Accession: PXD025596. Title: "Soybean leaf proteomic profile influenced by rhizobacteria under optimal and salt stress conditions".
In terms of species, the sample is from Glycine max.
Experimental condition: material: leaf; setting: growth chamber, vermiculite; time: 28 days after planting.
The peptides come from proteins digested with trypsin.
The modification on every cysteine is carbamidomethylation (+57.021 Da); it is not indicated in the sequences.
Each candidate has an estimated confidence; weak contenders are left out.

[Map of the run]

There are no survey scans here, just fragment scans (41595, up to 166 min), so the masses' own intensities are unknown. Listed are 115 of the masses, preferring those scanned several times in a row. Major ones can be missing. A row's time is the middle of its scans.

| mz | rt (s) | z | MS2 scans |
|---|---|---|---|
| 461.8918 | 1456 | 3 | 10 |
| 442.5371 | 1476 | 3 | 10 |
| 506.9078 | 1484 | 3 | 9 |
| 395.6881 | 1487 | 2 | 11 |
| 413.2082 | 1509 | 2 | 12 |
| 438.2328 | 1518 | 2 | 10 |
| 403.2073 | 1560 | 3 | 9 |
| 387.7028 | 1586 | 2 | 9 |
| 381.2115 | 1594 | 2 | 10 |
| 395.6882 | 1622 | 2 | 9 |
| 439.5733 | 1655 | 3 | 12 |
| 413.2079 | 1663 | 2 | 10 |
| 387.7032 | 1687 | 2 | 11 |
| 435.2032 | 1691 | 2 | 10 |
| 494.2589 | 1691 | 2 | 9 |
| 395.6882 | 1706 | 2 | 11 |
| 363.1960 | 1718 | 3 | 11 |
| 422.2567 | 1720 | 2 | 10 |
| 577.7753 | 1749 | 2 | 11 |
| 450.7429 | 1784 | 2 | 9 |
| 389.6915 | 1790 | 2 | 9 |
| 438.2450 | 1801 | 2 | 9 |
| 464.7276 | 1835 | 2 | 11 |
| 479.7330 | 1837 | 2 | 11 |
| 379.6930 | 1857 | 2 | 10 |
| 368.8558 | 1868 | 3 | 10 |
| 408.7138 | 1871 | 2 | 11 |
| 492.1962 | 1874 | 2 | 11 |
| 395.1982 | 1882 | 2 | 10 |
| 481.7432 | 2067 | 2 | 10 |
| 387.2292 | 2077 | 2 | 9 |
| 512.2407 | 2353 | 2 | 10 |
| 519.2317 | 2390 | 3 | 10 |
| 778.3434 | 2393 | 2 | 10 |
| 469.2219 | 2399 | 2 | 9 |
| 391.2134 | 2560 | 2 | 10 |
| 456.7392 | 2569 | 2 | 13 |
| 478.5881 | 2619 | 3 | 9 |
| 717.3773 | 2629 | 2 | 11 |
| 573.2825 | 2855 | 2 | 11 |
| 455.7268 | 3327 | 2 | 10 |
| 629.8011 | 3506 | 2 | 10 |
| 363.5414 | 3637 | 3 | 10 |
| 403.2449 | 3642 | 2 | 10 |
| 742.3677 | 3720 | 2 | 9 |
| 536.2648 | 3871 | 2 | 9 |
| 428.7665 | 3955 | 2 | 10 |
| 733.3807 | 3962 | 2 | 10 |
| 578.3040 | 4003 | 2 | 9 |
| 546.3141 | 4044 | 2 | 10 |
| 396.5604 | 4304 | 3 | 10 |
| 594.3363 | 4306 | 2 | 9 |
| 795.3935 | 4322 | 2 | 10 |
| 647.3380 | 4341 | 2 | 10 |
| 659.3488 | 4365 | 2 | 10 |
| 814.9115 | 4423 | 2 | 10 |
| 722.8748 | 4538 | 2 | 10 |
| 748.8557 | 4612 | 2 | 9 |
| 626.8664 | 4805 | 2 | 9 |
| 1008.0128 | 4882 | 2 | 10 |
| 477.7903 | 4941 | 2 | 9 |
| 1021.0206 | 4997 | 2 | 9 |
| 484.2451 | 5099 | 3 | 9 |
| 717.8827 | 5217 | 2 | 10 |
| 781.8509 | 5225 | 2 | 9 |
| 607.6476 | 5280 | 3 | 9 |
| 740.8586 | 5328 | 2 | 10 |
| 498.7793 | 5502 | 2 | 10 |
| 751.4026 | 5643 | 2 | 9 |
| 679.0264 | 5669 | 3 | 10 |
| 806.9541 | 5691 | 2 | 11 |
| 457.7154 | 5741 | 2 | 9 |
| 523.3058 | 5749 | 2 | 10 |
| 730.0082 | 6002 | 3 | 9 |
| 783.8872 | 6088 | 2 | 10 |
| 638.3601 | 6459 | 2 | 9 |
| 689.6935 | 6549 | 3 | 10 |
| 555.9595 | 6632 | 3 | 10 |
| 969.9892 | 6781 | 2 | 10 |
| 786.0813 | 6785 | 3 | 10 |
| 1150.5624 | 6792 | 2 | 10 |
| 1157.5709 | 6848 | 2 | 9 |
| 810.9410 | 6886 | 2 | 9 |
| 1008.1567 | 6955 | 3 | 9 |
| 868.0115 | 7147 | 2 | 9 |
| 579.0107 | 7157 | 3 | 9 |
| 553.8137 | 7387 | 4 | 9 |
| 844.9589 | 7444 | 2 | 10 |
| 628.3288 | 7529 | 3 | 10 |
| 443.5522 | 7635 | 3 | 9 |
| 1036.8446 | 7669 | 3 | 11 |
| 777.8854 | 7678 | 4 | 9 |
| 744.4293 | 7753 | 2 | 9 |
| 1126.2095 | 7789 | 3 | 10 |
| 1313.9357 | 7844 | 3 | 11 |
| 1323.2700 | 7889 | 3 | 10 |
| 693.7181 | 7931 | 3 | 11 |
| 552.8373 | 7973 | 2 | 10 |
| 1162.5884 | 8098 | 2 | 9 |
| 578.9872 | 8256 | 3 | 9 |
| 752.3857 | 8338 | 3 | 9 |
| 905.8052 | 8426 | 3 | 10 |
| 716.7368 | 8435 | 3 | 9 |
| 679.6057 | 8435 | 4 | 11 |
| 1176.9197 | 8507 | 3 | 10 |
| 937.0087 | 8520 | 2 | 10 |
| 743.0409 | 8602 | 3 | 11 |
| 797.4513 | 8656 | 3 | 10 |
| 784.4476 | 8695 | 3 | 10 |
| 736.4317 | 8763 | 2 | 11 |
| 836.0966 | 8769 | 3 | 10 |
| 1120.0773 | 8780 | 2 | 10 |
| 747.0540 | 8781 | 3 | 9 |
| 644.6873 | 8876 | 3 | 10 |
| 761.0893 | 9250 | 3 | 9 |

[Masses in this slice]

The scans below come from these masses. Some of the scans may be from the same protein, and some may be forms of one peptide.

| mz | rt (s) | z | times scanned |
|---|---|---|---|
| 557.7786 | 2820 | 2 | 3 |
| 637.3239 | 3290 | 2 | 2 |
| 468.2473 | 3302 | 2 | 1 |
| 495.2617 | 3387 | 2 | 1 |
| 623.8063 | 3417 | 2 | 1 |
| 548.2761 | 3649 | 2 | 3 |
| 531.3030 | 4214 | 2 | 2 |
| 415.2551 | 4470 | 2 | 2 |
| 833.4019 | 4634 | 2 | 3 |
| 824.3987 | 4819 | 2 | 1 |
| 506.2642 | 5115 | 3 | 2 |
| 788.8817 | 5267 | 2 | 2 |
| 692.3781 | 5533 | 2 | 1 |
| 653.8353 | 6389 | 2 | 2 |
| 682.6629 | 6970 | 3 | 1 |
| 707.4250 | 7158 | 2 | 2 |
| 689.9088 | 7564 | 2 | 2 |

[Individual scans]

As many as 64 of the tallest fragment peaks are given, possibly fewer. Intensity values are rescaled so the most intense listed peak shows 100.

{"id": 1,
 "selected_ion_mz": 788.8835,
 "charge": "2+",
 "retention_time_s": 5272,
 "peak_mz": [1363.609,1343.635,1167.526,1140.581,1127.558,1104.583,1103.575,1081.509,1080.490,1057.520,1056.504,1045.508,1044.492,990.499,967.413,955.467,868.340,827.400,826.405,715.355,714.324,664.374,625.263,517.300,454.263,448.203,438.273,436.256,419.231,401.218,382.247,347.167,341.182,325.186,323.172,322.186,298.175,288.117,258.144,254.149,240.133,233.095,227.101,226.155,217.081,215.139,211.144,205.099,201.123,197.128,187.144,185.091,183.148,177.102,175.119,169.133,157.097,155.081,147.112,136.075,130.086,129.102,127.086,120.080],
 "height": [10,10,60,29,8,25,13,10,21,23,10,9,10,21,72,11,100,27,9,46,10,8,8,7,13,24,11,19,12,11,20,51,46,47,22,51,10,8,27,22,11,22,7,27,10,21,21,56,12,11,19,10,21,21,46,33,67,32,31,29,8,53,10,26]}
Fragment ions: 129.102 a2+; 136.075 immonium Y; 157.097 b2+; 175.119 y1+; 254.149 int VGP; 341.182 int GPVS; 347.167 y3+; 625.263 y5+; 868.340 y8+; 967.413 y9+; 1080.490 y10+; 1167.526 y11+
Hits: {"GVGPVSLVGGEYDGDR": 0.99}

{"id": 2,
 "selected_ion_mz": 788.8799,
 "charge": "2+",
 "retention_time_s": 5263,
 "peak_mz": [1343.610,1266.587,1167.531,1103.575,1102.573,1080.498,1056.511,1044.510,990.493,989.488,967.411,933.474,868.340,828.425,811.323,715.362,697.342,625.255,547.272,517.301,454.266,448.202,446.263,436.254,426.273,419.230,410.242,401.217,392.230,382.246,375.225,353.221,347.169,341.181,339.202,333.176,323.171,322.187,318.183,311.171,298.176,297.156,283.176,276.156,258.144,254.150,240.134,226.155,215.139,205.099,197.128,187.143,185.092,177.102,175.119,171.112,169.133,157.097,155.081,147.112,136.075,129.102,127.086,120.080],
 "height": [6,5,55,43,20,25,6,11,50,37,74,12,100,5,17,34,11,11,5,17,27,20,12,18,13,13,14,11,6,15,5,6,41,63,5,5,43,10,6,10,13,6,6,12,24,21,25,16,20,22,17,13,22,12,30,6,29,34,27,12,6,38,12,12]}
The same precursor as scan 1 and at about the same time. Shared peaks include that scan's b2+, y1+, y3+, y5+, y8+, y9+, y10+ and y11+.
Fragment ions: 129.102 a2+; 136.075 immonium Y; 157.097 b2+; 175.119 y1+; 254.150 int VGP; 283.176 a4+; 311.171 b4+; 341.181 int GPVS; 347.169 y3+; 353.221 int VGPV; 382.246 a5+; 392.230 b5-H2O+; 410.242 b5+; 625.255 y5+; 811.323 y7+; 868.340 y8+; 967.411 y9+; 1080.498 y10+; 1167.531 y11+; 1266.587 y12+
Hits: {"GVGPVSLVGGEYDGDR": 0.99}
Likely co-fragmented peptide: GVTTIIGGGDSVAAVEK (2+, m/z 787.42): 147.112 y1+; 258.144 b3+; 276.156 y2+; 375.225 y3+; 446.263 y4+; 517.301 y5+; 989.488 y11+; 1102.573 y12+

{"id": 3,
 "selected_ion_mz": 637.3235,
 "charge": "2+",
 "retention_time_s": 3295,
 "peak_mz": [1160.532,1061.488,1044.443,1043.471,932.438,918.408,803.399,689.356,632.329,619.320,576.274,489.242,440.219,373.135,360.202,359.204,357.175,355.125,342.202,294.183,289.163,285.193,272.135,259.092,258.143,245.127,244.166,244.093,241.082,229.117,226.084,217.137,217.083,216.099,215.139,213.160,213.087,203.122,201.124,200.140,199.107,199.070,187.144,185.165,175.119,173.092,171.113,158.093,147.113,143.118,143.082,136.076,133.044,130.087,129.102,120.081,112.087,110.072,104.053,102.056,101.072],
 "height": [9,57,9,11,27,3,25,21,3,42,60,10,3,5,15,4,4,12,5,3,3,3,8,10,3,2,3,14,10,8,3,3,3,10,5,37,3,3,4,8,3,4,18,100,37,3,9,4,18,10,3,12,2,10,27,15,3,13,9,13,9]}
Fragment ions: 102.056 immonium E; 112.087 immonium R-NH3; 158.093 y1-NH3+; 175.119 y1+; 185.165 a2+; 199.070 int SE-H2O; 201.124 int IS; 213.160 b2+; 216.099 int EN-CO; 217.083 int SE; 226.084 int EN-H2O; 229.117 int VE; 241.082 int EE-H2O; 244.093 int EN; 259.092 int EE; 272.135 y2-NH3+; 289.163 y2+; 342.202 b3+; 355.125 int EEN-H2O; 357.175 int ENI; 360.202 y3+; 373.135 int EEN; 489.242 y4+; 576.274 y5+; 689.356 y6+; 803.399 y7+; 932.438 y8+; 1043.471 y9-H2O+; 1044.443 y9-NH3+; 1061.488 y9+
Hits: {"LVEENISEANR": 0.99}

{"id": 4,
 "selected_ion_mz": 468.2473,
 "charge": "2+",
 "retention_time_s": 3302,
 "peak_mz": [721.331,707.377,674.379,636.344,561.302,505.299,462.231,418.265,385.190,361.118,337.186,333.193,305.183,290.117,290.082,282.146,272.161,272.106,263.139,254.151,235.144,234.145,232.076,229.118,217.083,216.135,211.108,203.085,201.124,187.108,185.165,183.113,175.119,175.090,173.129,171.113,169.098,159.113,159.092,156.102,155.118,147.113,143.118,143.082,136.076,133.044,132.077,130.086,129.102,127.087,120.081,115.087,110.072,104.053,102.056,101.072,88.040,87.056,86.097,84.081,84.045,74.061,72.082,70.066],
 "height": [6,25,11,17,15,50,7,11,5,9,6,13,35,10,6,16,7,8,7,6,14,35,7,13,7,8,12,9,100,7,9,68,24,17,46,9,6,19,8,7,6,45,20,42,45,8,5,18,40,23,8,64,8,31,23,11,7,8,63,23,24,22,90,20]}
Fragment ions: 72.082 immonium V; 84.045 immonium E-H2O; 84.081 immonium K-NH3; 86.097 immonium L/I; 102.056 a1+; 104.053 immonium M; 129.102 y1-H2O+; 130.086 y1-NH3+; 143.118 int VA-CO; 147.113 y1+; 171.113 int VA; 175.090 int AM-CO; 201.124 a2+; 203.085 int AM; 211.108 b2-H2O+; 216.135 y2-H2O+; 229.118 b2+; 234.145 y2+; 272.106 int AMS-H2O; 272.161 a3+; 282.146 b3-H2O+; 290.117 int AMS; 305.183 y3+; 418.265 y4+; 505.299 y5+; 636.344 y6+; 707.377 y7+
Hits: {"EVAMSIASK": 0.99}

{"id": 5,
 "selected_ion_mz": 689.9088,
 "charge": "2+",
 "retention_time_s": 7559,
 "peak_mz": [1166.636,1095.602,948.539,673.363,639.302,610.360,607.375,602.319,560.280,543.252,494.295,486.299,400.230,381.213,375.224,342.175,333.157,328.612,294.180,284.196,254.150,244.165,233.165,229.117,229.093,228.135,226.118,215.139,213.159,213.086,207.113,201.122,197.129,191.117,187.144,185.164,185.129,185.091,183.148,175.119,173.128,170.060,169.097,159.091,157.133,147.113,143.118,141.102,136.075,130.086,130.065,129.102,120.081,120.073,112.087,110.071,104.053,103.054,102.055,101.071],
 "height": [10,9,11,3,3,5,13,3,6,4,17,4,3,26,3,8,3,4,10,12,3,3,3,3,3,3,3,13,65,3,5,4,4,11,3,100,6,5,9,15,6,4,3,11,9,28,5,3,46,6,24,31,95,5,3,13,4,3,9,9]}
Fragment ions: 120.081 immonium F; 129.102 y1-H2O+; 130.086 y1-NH3+; 147.113 y1+; 157.133 int LA-CO; 173.128 int IS-CO; 185.129 int LA; 185.164 a2+; 201.122 int IS; 213.159 b2+; 228.135 int NL; 229.093 int NN; 284.196 b3+; 294.180 y2+; 333.157 int AFN; 342.175 int NNL; 381.213 y3+; 494.295 y4+; 607.375 y5+; 948.539 y8+; 1095.602 y9+; 1166.636 y10+
Hits: {"VLAFNNLLISFK": 0.99}

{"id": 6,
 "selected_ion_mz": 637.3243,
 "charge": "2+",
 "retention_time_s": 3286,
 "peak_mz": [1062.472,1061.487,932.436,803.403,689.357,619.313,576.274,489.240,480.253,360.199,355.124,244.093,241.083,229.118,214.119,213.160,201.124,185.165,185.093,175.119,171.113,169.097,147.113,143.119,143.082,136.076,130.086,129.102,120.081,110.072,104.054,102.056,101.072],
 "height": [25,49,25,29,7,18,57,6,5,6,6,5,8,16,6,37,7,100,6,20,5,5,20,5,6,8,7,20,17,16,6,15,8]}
The same precursor as scan 3 and at about the same time. The peaks in common include scan 3's y1+, y3+, y4+, y5+, y6+, y7+, y8+ and y9+.
Fragment ions: 102.056 immonium E; 175.119 y1+; 185.165 a2+; 201.124 int IS; 213.160 b2+; 229.118 int VE; 244.093 int EN; 360.199 y3+; 489.240 y4+; 576.274 y5+; 689.357 y6+; 803.403 y7+; 932.436 y8+; 1061.487 y9+
Hits: {"LVEENISEANR": 0.99}

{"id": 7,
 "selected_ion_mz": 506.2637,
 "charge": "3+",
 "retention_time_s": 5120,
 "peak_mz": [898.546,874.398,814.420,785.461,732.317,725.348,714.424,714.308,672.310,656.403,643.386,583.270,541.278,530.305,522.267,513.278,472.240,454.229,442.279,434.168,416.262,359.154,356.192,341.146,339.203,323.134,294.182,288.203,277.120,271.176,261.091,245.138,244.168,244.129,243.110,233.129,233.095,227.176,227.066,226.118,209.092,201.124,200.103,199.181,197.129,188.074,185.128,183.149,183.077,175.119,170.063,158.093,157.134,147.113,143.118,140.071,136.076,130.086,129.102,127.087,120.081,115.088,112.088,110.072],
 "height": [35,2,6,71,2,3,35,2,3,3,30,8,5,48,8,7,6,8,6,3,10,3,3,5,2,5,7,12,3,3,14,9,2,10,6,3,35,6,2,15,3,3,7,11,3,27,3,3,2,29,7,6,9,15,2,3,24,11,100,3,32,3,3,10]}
Fragment ions: 112.088 immonium R-NH3; 157.134 int LA-CO; 158.093 y1-NH3+; 175.119 y1+; 185.128 int LA; 233.095 a2+; 243.110 int NQ; 244.129 int DK; 261.091 b2+; 271.176 y2-NH3+; 288.203 y2+; 356.192 int LNQ; 359.154 int DDK; 416.262 y3+; 472.240 int DDKL; 513.278 y4-NH3+; 530.305 y4+; 643.386 y5+; 714.308 b6-H2O+; 714.424 y6+; 732.317 b6+; 785.461 y7+; 874.398 b8+; 898.546 y8+
Hits: {"MEDDKLAALNQLR": 0.99}

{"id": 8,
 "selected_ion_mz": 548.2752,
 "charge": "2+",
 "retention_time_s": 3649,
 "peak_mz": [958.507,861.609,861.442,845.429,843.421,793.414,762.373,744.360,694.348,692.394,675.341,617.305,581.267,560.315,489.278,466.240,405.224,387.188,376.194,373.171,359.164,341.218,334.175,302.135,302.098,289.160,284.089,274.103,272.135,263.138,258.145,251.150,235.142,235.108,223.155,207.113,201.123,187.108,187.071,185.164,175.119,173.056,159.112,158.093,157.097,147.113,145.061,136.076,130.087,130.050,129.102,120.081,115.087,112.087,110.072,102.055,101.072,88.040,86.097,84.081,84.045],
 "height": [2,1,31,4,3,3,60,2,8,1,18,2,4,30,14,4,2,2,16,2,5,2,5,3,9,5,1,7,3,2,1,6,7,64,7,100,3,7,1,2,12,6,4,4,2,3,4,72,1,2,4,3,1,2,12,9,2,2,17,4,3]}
Fragment ions: 86.097 immonium L/I; 88.040 immonium D; 112.087 immonium R-NH3; 136.076 immonium Y; 145.061 int SG; 158.093 y1-NH3+; 159.112 int VS-CO; 175.119 y1+; 187.071 int DA; 187.108 int VS; 201.123 int LS; 207.113 a2+; 235.108 b2+; 235.142 int YV-CO; 258.145 int LSG; 263.138 int YV; 272.135 y3-NH3+; 274.103 int SDA; 289.160 y3+; 302.135 int VSD; 334.175 b3+; 359.164 y4-NH3+; 373.171 int VSDA; 376.194 y4+; 387.188 int SDAL; 489.278 y5+; 560.315 y6+; 675.341 y7+; 744.360 y8-H2O+; 762.373 y8+; 861.442 y9+
Hits: {"AYVSDALSGGR": 0.99}

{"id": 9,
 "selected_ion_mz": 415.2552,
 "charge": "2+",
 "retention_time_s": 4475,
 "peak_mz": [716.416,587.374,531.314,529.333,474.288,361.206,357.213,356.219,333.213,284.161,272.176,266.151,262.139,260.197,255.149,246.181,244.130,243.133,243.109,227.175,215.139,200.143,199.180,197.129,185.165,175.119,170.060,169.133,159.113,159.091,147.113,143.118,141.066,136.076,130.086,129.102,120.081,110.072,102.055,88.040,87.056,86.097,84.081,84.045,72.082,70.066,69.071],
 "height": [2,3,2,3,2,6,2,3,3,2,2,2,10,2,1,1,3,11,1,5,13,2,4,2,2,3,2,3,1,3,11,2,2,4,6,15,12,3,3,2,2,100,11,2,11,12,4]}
Fragment ions: 72.082 immonium V; 84.045 immonium E-H2O; 84.081 immonium K-NH3; 86.097 immonium L/I; 88.040 immonium D; 102.055 immonium E; 129.102 y1-H2O+; 130.086 y1-NH3+; 147.113 y1+; 199.180 int LL-CO; 215.139 a2+; 227.175 int LL; 243.133 b2+; 244.130 y2-H2O+; 262.139 y2+; 356.219 b3+; 361.206 y3+; 474.288 y4+; 587.374 y5+; 716.416 y6+
Hits: {"IELLVDK": 0.98}

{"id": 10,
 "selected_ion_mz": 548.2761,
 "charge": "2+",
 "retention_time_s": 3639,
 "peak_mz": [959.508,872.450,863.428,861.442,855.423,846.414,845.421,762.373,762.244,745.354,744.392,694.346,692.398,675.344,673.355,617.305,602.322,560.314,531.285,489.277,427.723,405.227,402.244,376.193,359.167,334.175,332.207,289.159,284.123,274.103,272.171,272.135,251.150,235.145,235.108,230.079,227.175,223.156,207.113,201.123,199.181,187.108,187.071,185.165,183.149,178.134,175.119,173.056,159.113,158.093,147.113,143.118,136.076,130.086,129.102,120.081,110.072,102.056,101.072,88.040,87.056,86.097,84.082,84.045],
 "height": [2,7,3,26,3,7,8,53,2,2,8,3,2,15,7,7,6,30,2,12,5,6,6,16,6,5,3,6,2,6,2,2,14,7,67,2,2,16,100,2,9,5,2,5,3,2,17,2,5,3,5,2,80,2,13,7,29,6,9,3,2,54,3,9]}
The same precursor as scan 8 and at about the same time. Recurring here: that scan's y1+, y3+, y4+, y5+, y6+, y7+, y8+ and y9+.
Fragment ions: 86.097 immonium L/I; 88.040 immonium D; 136.076 immonium Y; 158.093 y1-NH3+; 159.113 int VS-CO; 175.119 y1+; 187.071 int DA; 187.108 int VS; 201.123 int LS; 207.113 a2+; 235.108 b2+; 272.135 y3-NH3+; 274.103 int SDA; 289.159 y3+; 334.175 b3+; 359.167 y4-NH3+; 376.193 y4+; 489.277 y5+; 560.314 y6+; 675.344 y7+; 762.373 y8+; 861.442 y9+
Hits: {"AYVSDALSGGR": 0.99}

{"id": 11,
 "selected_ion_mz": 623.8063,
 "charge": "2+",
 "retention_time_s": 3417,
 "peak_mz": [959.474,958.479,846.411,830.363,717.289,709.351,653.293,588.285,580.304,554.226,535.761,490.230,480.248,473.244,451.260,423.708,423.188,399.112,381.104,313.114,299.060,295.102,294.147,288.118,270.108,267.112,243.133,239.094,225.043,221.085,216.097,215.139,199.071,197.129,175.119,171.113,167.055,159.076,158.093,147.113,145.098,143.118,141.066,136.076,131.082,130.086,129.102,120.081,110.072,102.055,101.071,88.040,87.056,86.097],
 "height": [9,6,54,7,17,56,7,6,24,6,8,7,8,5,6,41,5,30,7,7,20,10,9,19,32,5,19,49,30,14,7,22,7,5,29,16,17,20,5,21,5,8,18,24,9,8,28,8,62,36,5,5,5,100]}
Fragment ions: 86.097 immonium L/I; 102.055 immonium E; 110.072 immonium H; 131.082 a2+; 136.076 immonium Y; 141.066 b2-H2O+; 158.093 y1-NH3+; 159.076 b2+; 175.119 y1+; 215.139 int EL-CO; 243.133 int EL; 270.108 b3-H2O+; 288.118 b3+; 423.708 y6++; 451.260 y3+; 480.248 y7++; 535.761 y8-H2O++; 580.304 y4+; 588.285 y9++; 709.351 y5+; 846.411 y6+
Hits: {"ASELHEEIYR": 0.99}

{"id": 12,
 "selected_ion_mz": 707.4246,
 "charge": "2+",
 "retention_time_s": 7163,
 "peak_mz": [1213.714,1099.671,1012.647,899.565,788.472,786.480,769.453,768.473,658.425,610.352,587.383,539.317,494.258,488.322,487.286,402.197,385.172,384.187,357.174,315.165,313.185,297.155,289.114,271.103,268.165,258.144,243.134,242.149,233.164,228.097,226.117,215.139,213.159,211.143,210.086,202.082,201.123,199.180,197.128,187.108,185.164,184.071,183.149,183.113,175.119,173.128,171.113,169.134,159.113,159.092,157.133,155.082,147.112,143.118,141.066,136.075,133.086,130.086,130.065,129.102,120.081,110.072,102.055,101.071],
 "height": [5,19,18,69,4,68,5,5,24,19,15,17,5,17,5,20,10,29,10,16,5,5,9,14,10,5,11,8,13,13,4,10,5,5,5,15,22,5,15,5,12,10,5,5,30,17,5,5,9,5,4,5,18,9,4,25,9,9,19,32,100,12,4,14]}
Fragment ions: 101.071 immonium Q; 143.118 int AV-CO; 159.113 int VS-CO; 171.113 int AV; 173.128 a2+; 175.119 y1+; 183.113 b2-H2O+; 184.071 int SN-H2O; 187.108 int VS; 201.123 b2+; 202.082 int SN; 242.149 int IQ; 258.144 int AVS; 271.103 int SNS-H2O; 289.114 int SNS; 297.155 b3-H2O+; 313.185 int IQA; 315.165 b3+; 384.187 b4-H2O+; 385.172 b4-NH3+; 402.197 b4+; 488.322 y4+; 587.383 y5+; 610.352 b6-H2O+; 658.425 y6+; 768.473 y7-H2O+; 769.453 y7-NH3+; 786.480 y7+; 899.565 y8+; 1012.647 y9+; 1099.671 y10+; 1213.714 y11+
Hits: {"LSNSLIQAVSLLR": 0.99}

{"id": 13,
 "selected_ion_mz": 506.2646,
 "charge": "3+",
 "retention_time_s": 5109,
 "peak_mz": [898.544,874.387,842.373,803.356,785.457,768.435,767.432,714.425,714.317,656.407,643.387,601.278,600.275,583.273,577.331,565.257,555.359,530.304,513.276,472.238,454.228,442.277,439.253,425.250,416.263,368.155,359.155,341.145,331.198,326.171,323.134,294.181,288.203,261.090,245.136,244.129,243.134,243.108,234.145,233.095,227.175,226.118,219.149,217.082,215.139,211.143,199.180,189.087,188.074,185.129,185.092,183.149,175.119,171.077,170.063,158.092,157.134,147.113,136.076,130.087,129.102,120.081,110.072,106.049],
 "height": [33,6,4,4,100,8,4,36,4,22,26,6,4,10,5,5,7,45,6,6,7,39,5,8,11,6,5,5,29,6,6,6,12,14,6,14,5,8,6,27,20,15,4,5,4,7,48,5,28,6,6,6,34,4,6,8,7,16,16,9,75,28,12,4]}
Same precursor as scan 7 and at about the same time. Shared peaks include that scan's y1+, y2+, y3+, y4+, y5+, y6+, y7+ and y8+.
Fragment ions: 158.092 y1-NH3+; 175.119 y1+; 233.095 a2+; 261.090 b2+; 288.203 y2+; 359.155 int DDK; 416.263 y3+; 472.238 int DDKL; 513.276 y4-NH3+; 530.304 y4+; 643.387 y5+; 714.317 b6-H2O+; 714.425 y6+; 768.435 y7-NH3+; 785.457 y7+; 803.356 b7+; 898.544 y8+
Hits: {"MEDDKLAALNQLR": 0.99}
Likely co-fragmented peptide: SEFHVNQVFVPSK (3+, m/z 506.60): 147.113 y1+; 217.082 b2+; 234.145 y2+; 331.198 y3+; 577.331 y5+; 600.275 b5+; 842.373 b7+

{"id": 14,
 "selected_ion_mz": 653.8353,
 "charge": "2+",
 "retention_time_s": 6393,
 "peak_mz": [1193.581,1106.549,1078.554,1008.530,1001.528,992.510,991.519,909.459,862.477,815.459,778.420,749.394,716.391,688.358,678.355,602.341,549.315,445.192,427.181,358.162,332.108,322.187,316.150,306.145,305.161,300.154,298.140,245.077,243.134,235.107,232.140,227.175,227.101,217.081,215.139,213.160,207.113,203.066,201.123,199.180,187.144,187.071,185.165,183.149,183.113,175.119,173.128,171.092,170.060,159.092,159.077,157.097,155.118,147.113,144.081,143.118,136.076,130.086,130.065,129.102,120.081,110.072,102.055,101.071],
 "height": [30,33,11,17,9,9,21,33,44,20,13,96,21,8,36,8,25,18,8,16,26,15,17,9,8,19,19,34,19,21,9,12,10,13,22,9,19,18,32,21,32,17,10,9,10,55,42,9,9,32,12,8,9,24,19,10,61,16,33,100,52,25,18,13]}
Fragment ions: 102.055 immonium E; 120.081 immonium F; 173.128 a2+; 175.119 y1+; 183.113 b2-H2O+; 201.123 b2+; 298.140 b3-H2O+; 305.161 y2-NH3+; 316.150 b3+; 322.187 y2+; 332.108 int SDE; 358.162 int DEL; 427.181 b4-H2O+; 445.192 b4+; 549.315 y4+; 678.355 y5+; 749.394 y6+; 862.477 y7+; 991.519 y8+; 1106.549 y9+; 1193.581 y10+
Hits: {"LSDELAENLFR": 0.99}

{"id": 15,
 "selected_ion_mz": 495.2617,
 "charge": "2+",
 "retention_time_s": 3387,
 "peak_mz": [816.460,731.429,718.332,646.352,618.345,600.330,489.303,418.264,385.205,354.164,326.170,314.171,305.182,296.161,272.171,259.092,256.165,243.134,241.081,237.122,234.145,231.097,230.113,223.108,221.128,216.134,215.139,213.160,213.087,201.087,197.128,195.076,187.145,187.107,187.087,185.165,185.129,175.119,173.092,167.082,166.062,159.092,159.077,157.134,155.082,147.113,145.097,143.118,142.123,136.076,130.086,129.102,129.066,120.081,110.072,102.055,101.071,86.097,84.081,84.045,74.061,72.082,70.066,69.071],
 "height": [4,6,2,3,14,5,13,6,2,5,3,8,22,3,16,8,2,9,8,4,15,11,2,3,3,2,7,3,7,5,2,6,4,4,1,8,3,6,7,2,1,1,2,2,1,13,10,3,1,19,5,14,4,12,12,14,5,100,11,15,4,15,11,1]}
Fragment ions: 84.045 immonium E-H2O; 84.081 immonium K-NH3; 86.097 immonium L/I; 102.055 a1+; 129.102 y1-H2O+; 130.086 y1-NH3+; 147.113 y1+; 157.134 int AI-CO; 159.077 int AS; 173.092 int EA-CO; 185.129 int AI; 201.087 int EA; 215.139 int EI-CO; 216.134 y2-H2O+; 231.097 a2+; 234.145 y2+; 241.081 b2-H2O+; 243.134 int EI; 256.165 int AIA; 259.092 b2+; 296.161 int IEA-H2O; 305.182 y3+; 314.171 int IEA; 354.164 b3-H2O+; 385.205 int EAIA; 418.264 y4+; 489.303 y5+; 600.330 y6-H2O+; 618.345 y6+; 731.429 y7+
Hits: {"EEIEAIASK": 0.99}

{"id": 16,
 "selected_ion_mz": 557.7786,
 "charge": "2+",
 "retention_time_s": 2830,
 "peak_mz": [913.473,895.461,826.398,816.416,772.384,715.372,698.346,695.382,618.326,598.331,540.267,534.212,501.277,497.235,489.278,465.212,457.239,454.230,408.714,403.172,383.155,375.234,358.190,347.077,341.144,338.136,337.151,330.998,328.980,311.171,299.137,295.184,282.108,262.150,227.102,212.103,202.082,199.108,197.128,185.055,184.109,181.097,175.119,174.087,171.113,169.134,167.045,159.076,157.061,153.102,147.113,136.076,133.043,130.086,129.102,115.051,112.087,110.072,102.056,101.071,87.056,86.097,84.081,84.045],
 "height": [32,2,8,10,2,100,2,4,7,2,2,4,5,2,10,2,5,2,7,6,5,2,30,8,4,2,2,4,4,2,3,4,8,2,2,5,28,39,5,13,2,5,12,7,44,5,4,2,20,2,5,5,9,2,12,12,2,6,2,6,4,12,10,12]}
Fragment ions: 84.045 immonium E-H2O; 86.097 immonium L/I; 87.056 immonium N; 102.056 immonium E; 112.087 immonium R-NH3; 171.113 int PT-CO; 174.087 a2+; 175.119 y1+; 181.097 int PT-H2O; 184.109 int NP-CO; 185.055 b2-NH3+; 199.108 int PT; 202.082 b2+; 212.103 int NP; 227.102 int PE; 262.150 y2+; 282.108 b3-NH3+; 299.137 b3+; 341.144 int PEN; 358.190 y6++; 375.234 y3+; 383.155 b4-NH3+; 408.714 y7++; 454.230 int PENL; 457.239 y8++; 489.278 y4+; 497.235 b5+; 618.326 y5+; 698.346 y6-NH3+; 715.372 y6+; 816.416 y7+; 895.461 y8-H2O+; 913.473 y8+
Hits: {"SNPTPENLSR": 0.99}

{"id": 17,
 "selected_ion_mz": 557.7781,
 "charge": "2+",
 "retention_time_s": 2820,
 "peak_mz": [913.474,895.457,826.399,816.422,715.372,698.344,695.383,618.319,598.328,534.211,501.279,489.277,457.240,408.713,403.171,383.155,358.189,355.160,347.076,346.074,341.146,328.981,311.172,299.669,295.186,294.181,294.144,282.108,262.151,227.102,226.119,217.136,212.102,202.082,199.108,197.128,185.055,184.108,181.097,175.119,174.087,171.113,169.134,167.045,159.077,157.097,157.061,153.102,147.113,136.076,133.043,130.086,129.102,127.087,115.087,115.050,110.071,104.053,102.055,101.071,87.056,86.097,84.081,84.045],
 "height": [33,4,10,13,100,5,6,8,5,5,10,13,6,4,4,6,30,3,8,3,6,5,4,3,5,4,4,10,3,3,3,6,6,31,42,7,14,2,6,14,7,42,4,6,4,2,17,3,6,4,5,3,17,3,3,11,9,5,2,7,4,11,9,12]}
Same precursor as scan 16 and at about the same time. Shared peaks include scan 16's y4+, y5+, y6+, y6++, y7+, y7++, y8+ and y8++.
Fragment ions: 84.045 immonium E-H2O; 86.097 immonium L/I; 87.056 immonium N; 102.055 immonium E; 171.113 int PT-CO; 174.087 a2+; 175.119 y1+; 181.097 int PT-H2O; 184.108 int NP-CO; 185.055 b2-NH3+; 199.108 int PT; 202.082 b2+; 212.102 int NP; 227.102 int PE; 262.151 y2+; 282.108 b3-NH3+; 341.146 int PEN; 358.189 y6++; 383.155 b4-NH3+; 408.713 y7++; 457.240 y8++; 489.277 y4+; 618.319 y5+; 698.344 y6-NH3+; 715.372 y6+; 816.422 y7+; 895.457 y8-H2O+; 913.474 y8+
Hits: {"SNPTPENLSR": 0.99}

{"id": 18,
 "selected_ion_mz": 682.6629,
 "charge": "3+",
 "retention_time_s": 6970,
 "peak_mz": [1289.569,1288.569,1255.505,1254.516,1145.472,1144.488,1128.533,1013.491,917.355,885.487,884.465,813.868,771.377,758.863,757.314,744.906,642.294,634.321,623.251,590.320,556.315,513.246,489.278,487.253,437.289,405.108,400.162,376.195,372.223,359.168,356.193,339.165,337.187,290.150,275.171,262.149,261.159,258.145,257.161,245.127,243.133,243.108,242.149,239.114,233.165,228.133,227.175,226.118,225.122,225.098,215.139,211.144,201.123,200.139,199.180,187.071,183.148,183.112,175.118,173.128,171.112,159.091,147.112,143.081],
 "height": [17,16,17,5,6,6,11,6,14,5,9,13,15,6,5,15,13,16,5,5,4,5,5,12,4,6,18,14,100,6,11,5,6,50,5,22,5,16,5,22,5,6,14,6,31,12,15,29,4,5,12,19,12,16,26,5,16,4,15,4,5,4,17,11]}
Fragment ions: 143.081 b2+; 147.112 y1+; 257.161 y2-H2O+; 258.145 y2-NH3+; 275.171 y2+; 290.150 b3+; 356.193 int LQN; 372.223 y3+; 400.162 int HFD; 405.108 int CDE; 487.253 y4+; 513.246 int LHFD; 634.321 y5+; 771.377 y6+; 813.868 y13-NH3++; 884.465 y7+; 1013.491 y8+; 1128.533 y9+; 1144.488 b10-H2O+; 1145.472 b10-NH3+; 1288.569 y10+; 1289.569 y10+ iso1
Hits: {"AAFLQNLCDELHFDPQK": 0.99}

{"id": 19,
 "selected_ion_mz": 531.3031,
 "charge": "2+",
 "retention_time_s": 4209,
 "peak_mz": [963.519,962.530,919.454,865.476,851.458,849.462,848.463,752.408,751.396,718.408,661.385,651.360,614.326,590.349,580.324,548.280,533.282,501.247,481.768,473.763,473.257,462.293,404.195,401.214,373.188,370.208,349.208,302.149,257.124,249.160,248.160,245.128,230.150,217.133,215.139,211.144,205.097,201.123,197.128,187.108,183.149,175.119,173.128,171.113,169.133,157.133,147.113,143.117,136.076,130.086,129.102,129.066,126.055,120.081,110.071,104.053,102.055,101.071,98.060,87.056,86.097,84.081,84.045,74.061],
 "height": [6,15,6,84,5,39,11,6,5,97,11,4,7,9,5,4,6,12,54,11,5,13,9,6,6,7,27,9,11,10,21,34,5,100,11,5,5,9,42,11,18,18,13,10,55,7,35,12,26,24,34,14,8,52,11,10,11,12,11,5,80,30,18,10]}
Fragment ions: 74.061 immonium T; 84.045 immonium Q-NH3; 84.081 immonium K-NH3; 86.097 immonium L/I; 101.071 immonium Q; 120.081 immonium F; 129.066 int GA; 129.102 y1-H2O+; 130.086 y1-NH3+; 147.113 y1+; 169.133 a2+; 197.128 b2+; 205.097 int FG; 215.139 int IT; 217.133 int PF-CO; 230.150 y2-H2O+; 245.128 int PF; 248.160 y2+; 257.124 int GAQ; 302.149 int PFG; 349.208 y3+; 370.208 int GAQI; 373.188 int PFGA; 401.214 b4+; 404.195 int FGAQ; 462.293 y4+; 473.257 y9-NH3++; 481.768 y9++; 501.247 int PFGAQ; 590.349 y5+; 614.326 int PFGAQI; 661.385 y6+; 718.408 y7+; 865.476 y8+; 962.530 y9+
Hits: {"VPFGAQITTK": 0.99}

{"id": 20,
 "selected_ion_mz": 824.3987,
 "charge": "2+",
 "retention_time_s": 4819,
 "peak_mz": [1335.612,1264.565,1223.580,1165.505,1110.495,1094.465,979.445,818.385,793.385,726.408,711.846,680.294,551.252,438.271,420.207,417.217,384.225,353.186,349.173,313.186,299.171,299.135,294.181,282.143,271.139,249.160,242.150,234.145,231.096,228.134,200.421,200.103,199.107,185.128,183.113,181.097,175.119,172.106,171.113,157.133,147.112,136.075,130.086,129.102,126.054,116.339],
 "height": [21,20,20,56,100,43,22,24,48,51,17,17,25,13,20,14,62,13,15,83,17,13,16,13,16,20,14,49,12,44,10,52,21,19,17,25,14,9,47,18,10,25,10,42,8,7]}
Fragment ions: 129.102 y1-H2O+; 130.086 y1-NH3+; 147.112 y1+; 157.133 a2+; 171.113 int AV; 172.106 int AQ-CO; 185.128 b2+; 200.103 int AQ; 234.145 y2+; 242.150 int AVA; 271.139 int AQA; 299.171 int QAV; 313.186 b3+; 349.173 y3+; 384.225 b4+; 420.207 y4+; 551.252 y5+; 680.294 y6+; 793.385 y7+; 979.445 y9+; 1094.465 y10+; 1165.505 y11+; 1264.565 y12+; 1335.612 y13+
Hits: {"LAQAVADGELEMADSK": 0.99}

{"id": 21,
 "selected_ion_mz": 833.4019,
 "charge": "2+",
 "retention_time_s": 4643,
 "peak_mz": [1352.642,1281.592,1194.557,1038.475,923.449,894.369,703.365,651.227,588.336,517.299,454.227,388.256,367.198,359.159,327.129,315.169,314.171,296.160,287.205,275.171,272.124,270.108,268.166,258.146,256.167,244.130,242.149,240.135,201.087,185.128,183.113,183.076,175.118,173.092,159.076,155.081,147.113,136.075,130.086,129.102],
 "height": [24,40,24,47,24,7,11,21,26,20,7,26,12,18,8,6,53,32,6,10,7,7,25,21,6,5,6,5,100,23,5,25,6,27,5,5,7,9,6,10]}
Fragment ions: 129.102 y1-H2O+; 130.086 y1-NH3+; 136.075 immonium Y; 147.113 y1+; 159.076 int AS; 173.092 a2+; 183.076 b2-H2O+; 185.128 int AI; 201.087 b2+; 242.149 int IQ; 244.130 int SGV; 256.167 int AIA; 258.146 y2-NH3+; 272.124 int GVD; 275.171 y2+; 296.160 b3-H2O+; 314.171 b3+; 315.169 int ASGV; 359.159 int SGVD; 367.198 b4-H2O+; 388.256 y3+; 454.227 b5-H2O+; 517.299 y4+; 588.336 y5+; 703.365 y6+; 923.449 y8+; 1038.475 y9+; 1194.557 y11+; 1281.592 y12+; 1352.642 y13+
Hits: {"EAIASGVDGYDAEIQK": 0.99}

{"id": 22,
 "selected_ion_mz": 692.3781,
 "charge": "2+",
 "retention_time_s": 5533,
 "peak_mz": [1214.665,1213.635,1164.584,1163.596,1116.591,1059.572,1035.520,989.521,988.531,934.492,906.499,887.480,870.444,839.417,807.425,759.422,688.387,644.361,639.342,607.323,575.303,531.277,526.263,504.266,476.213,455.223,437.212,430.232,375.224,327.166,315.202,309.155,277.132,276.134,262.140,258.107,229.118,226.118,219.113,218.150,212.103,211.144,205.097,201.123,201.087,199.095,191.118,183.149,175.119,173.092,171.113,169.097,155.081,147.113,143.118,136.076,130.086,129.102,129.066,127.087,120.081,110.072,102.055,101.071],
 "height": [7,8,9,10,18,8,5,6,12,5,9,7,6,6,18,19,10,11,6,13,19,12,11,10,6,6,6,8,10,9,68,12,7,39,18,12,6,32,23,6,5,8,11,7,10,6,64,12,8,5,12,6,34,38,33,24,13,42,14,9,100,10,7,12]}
Fragment ions: 101.071 immonium Q; 102.055 immonium E; 129.102 y1-H2O+; 130.086 y1-NH3+; 143.118 a2+; 147.113 y1+; 171.113 b2+; 226.118 int PGA; 262.140 y2+; 327.166 int PGAT; 375.224 y3+; 455.223 int PGATQ; 504.266 y4+; 526.263 int PGATQA; 575.303 y5+; 607.323 y12++; 688.387 y6+; 759.422 y7+; 887.480 y8+; 988.531 y9+; 1059.572 y10+; 1116.591 y11+; 1213.635 y12+
Hits: {"AVPGATQAIAELDK": 0.99}
Likely co-fragmented peptide: AFGAEVYLTDPAK (2+, m/z 691.35): 218.150 y2+; 219.113 b2+; 276.134 b3+; 315.202 y3+; 430.232 y4+; 476.213 b5+; 531.277 y5+; 644.361 y6+; 807.425 y7+; 906.499 y8+; 1163.596 y11+

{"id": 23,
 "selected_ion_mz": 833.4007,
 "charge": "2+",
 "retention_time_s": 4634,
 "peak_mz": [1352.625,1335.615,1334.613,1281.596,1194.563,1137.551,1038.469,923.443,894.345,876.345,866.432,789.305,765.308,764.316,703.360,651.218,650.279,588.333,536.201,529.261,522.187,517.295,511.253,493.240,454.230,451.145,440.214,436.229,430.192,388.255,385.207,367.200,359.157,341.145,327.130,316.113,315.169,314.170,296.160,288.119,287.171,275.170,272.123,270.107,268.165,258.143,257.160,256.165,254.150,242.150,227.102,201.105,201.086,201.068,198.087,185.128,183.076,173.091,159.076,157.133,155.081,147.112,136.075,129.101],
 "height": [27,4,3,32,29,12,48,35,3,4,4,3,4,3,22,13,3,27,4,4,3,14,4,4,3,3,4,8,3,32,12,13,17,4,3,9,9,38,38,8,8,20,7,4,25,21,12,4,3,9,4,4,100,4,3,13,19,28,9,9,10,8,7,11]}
Same precursor as scan 21 and at about the same time. Recurring here: that scan's y4+, y5+, y6+, y8+, y9+, y11+, y12+ and y13+.
Fragment ions: 129.101 y1-H2O+; 136.075 immonium Y; 147.112 y1+; 157.133 int AI-CO; 159.076 int AS; 173.091 a2+; 183.076 b2-H2O+; 185.128 int AI; 201.086 b2+; 242.150 int IQ; 256.165 int AIA; 257.160 y2-H2O+; 258.143 y2-NH3+; 272.123 int GVD; 275.170 y2+; 296.160 b3-H2O+; 314.170 b3+; 316.113 int DAE; 359.157 int SGVD; 367.200 b4-H2O+; 385.207 b4+; 388.255 y3+; 451.145 int DGYD; 454.230 b5-H2O+; 511.253 b6-H2O+; 517.295 y4+; 529.261 b6+; 588.333 y5+; 703.360 y6+; 923.443 y8+; 1038.469 y9+; 1194.563 y11+; 1281.596 y12+; 1334.613 y13-H2O+; 1335.615 y13-H2O+ iso1; 1352.625 y13+
Hits: {"EAIASGVDGYDAEIQK": 0.99}

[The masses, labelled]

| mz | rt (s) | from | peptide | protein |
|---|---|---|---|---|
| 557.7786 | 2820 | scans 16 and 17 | SNPTPENLSR | a variant or close relative of Protein TIC110, chloroplastic (I1MBI6) |
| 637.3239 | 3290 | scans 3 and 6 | LVEENISEANR | a variant or close relative of Protein TIC110, chloroplastic (I1MBI6) |
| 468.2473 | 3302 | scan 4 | EVAMSIASK | a variant or close relative of Protein TIC110, chloroplastic (I1MBI6) |
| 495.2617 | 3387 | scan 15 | EEIEAIASK | Protein TIC110, chloroplastic (I1MBI6) |
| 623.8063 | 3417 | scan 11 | ASELHEEIYR | Protein TIC110, chloroplastic (I1MBI6) |
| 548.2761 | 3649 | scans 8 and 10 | AYVSDALSGGR | Protein TIC110, chloroplastic (I1MBI6) |
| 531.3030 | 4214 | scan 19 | VPFGAQITTK | Protein TIC110, chloroplastic (I1MBI6) |
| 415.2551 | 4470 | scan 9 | IELLVDK | Protein TIC110, chloroplastic (I1MBI6) |
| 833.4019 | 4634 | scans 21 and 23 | EAIASGVDGYDAEIQK | Protein TIC110, chloroplastic (I1MBI6) |
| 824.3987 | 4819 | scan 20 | LAQAVADGELEMADSK | Protein TIC110, chloroplastic (I1MBI6) |
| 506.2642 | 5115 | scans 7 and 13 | MEDDKLAALNQLR | Protein TIC110, chloroplastic (I1MBI6) |
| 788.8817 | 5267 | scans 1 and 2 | GVGPVSLVGGEYDGDR | Protein TIC110, chloroplastic (I1MBI6) |
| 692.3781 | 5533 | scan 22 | AVPGATQAIAELDK | a variant or close relative of Protein TIC110, chloroplastic (I1MBI6) |
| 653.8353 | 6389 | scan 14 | LSDELAENLFR | Protein TIC110, chloroplastic (I1MBI6) |
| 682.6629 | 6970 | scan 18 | AAFLQNLCDELHFDPQK | Protein TIC110, chloroplastic (I1MBI6) |
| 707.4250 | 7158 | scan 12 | LSNSLIQAVSLLR | a variant or close relative of Protein TIC110, chloroplastic (I1MBI6) |
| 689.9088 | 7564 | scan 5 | VLAFNNLLISFK | Protein TIC110, chloroplastic (I1MBI6) |

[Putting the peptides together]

- Scans 1, 2, 3, 4, 5, 6, 7, 8, 9, 10, 11, 12, 13, 14, 15, 16, 17, 18, 19, 20, 21, 22 and 23: 17 peptides of Protein TIC110, chloroplastic (LOC100810630, I1MBI6) or of its close relatives.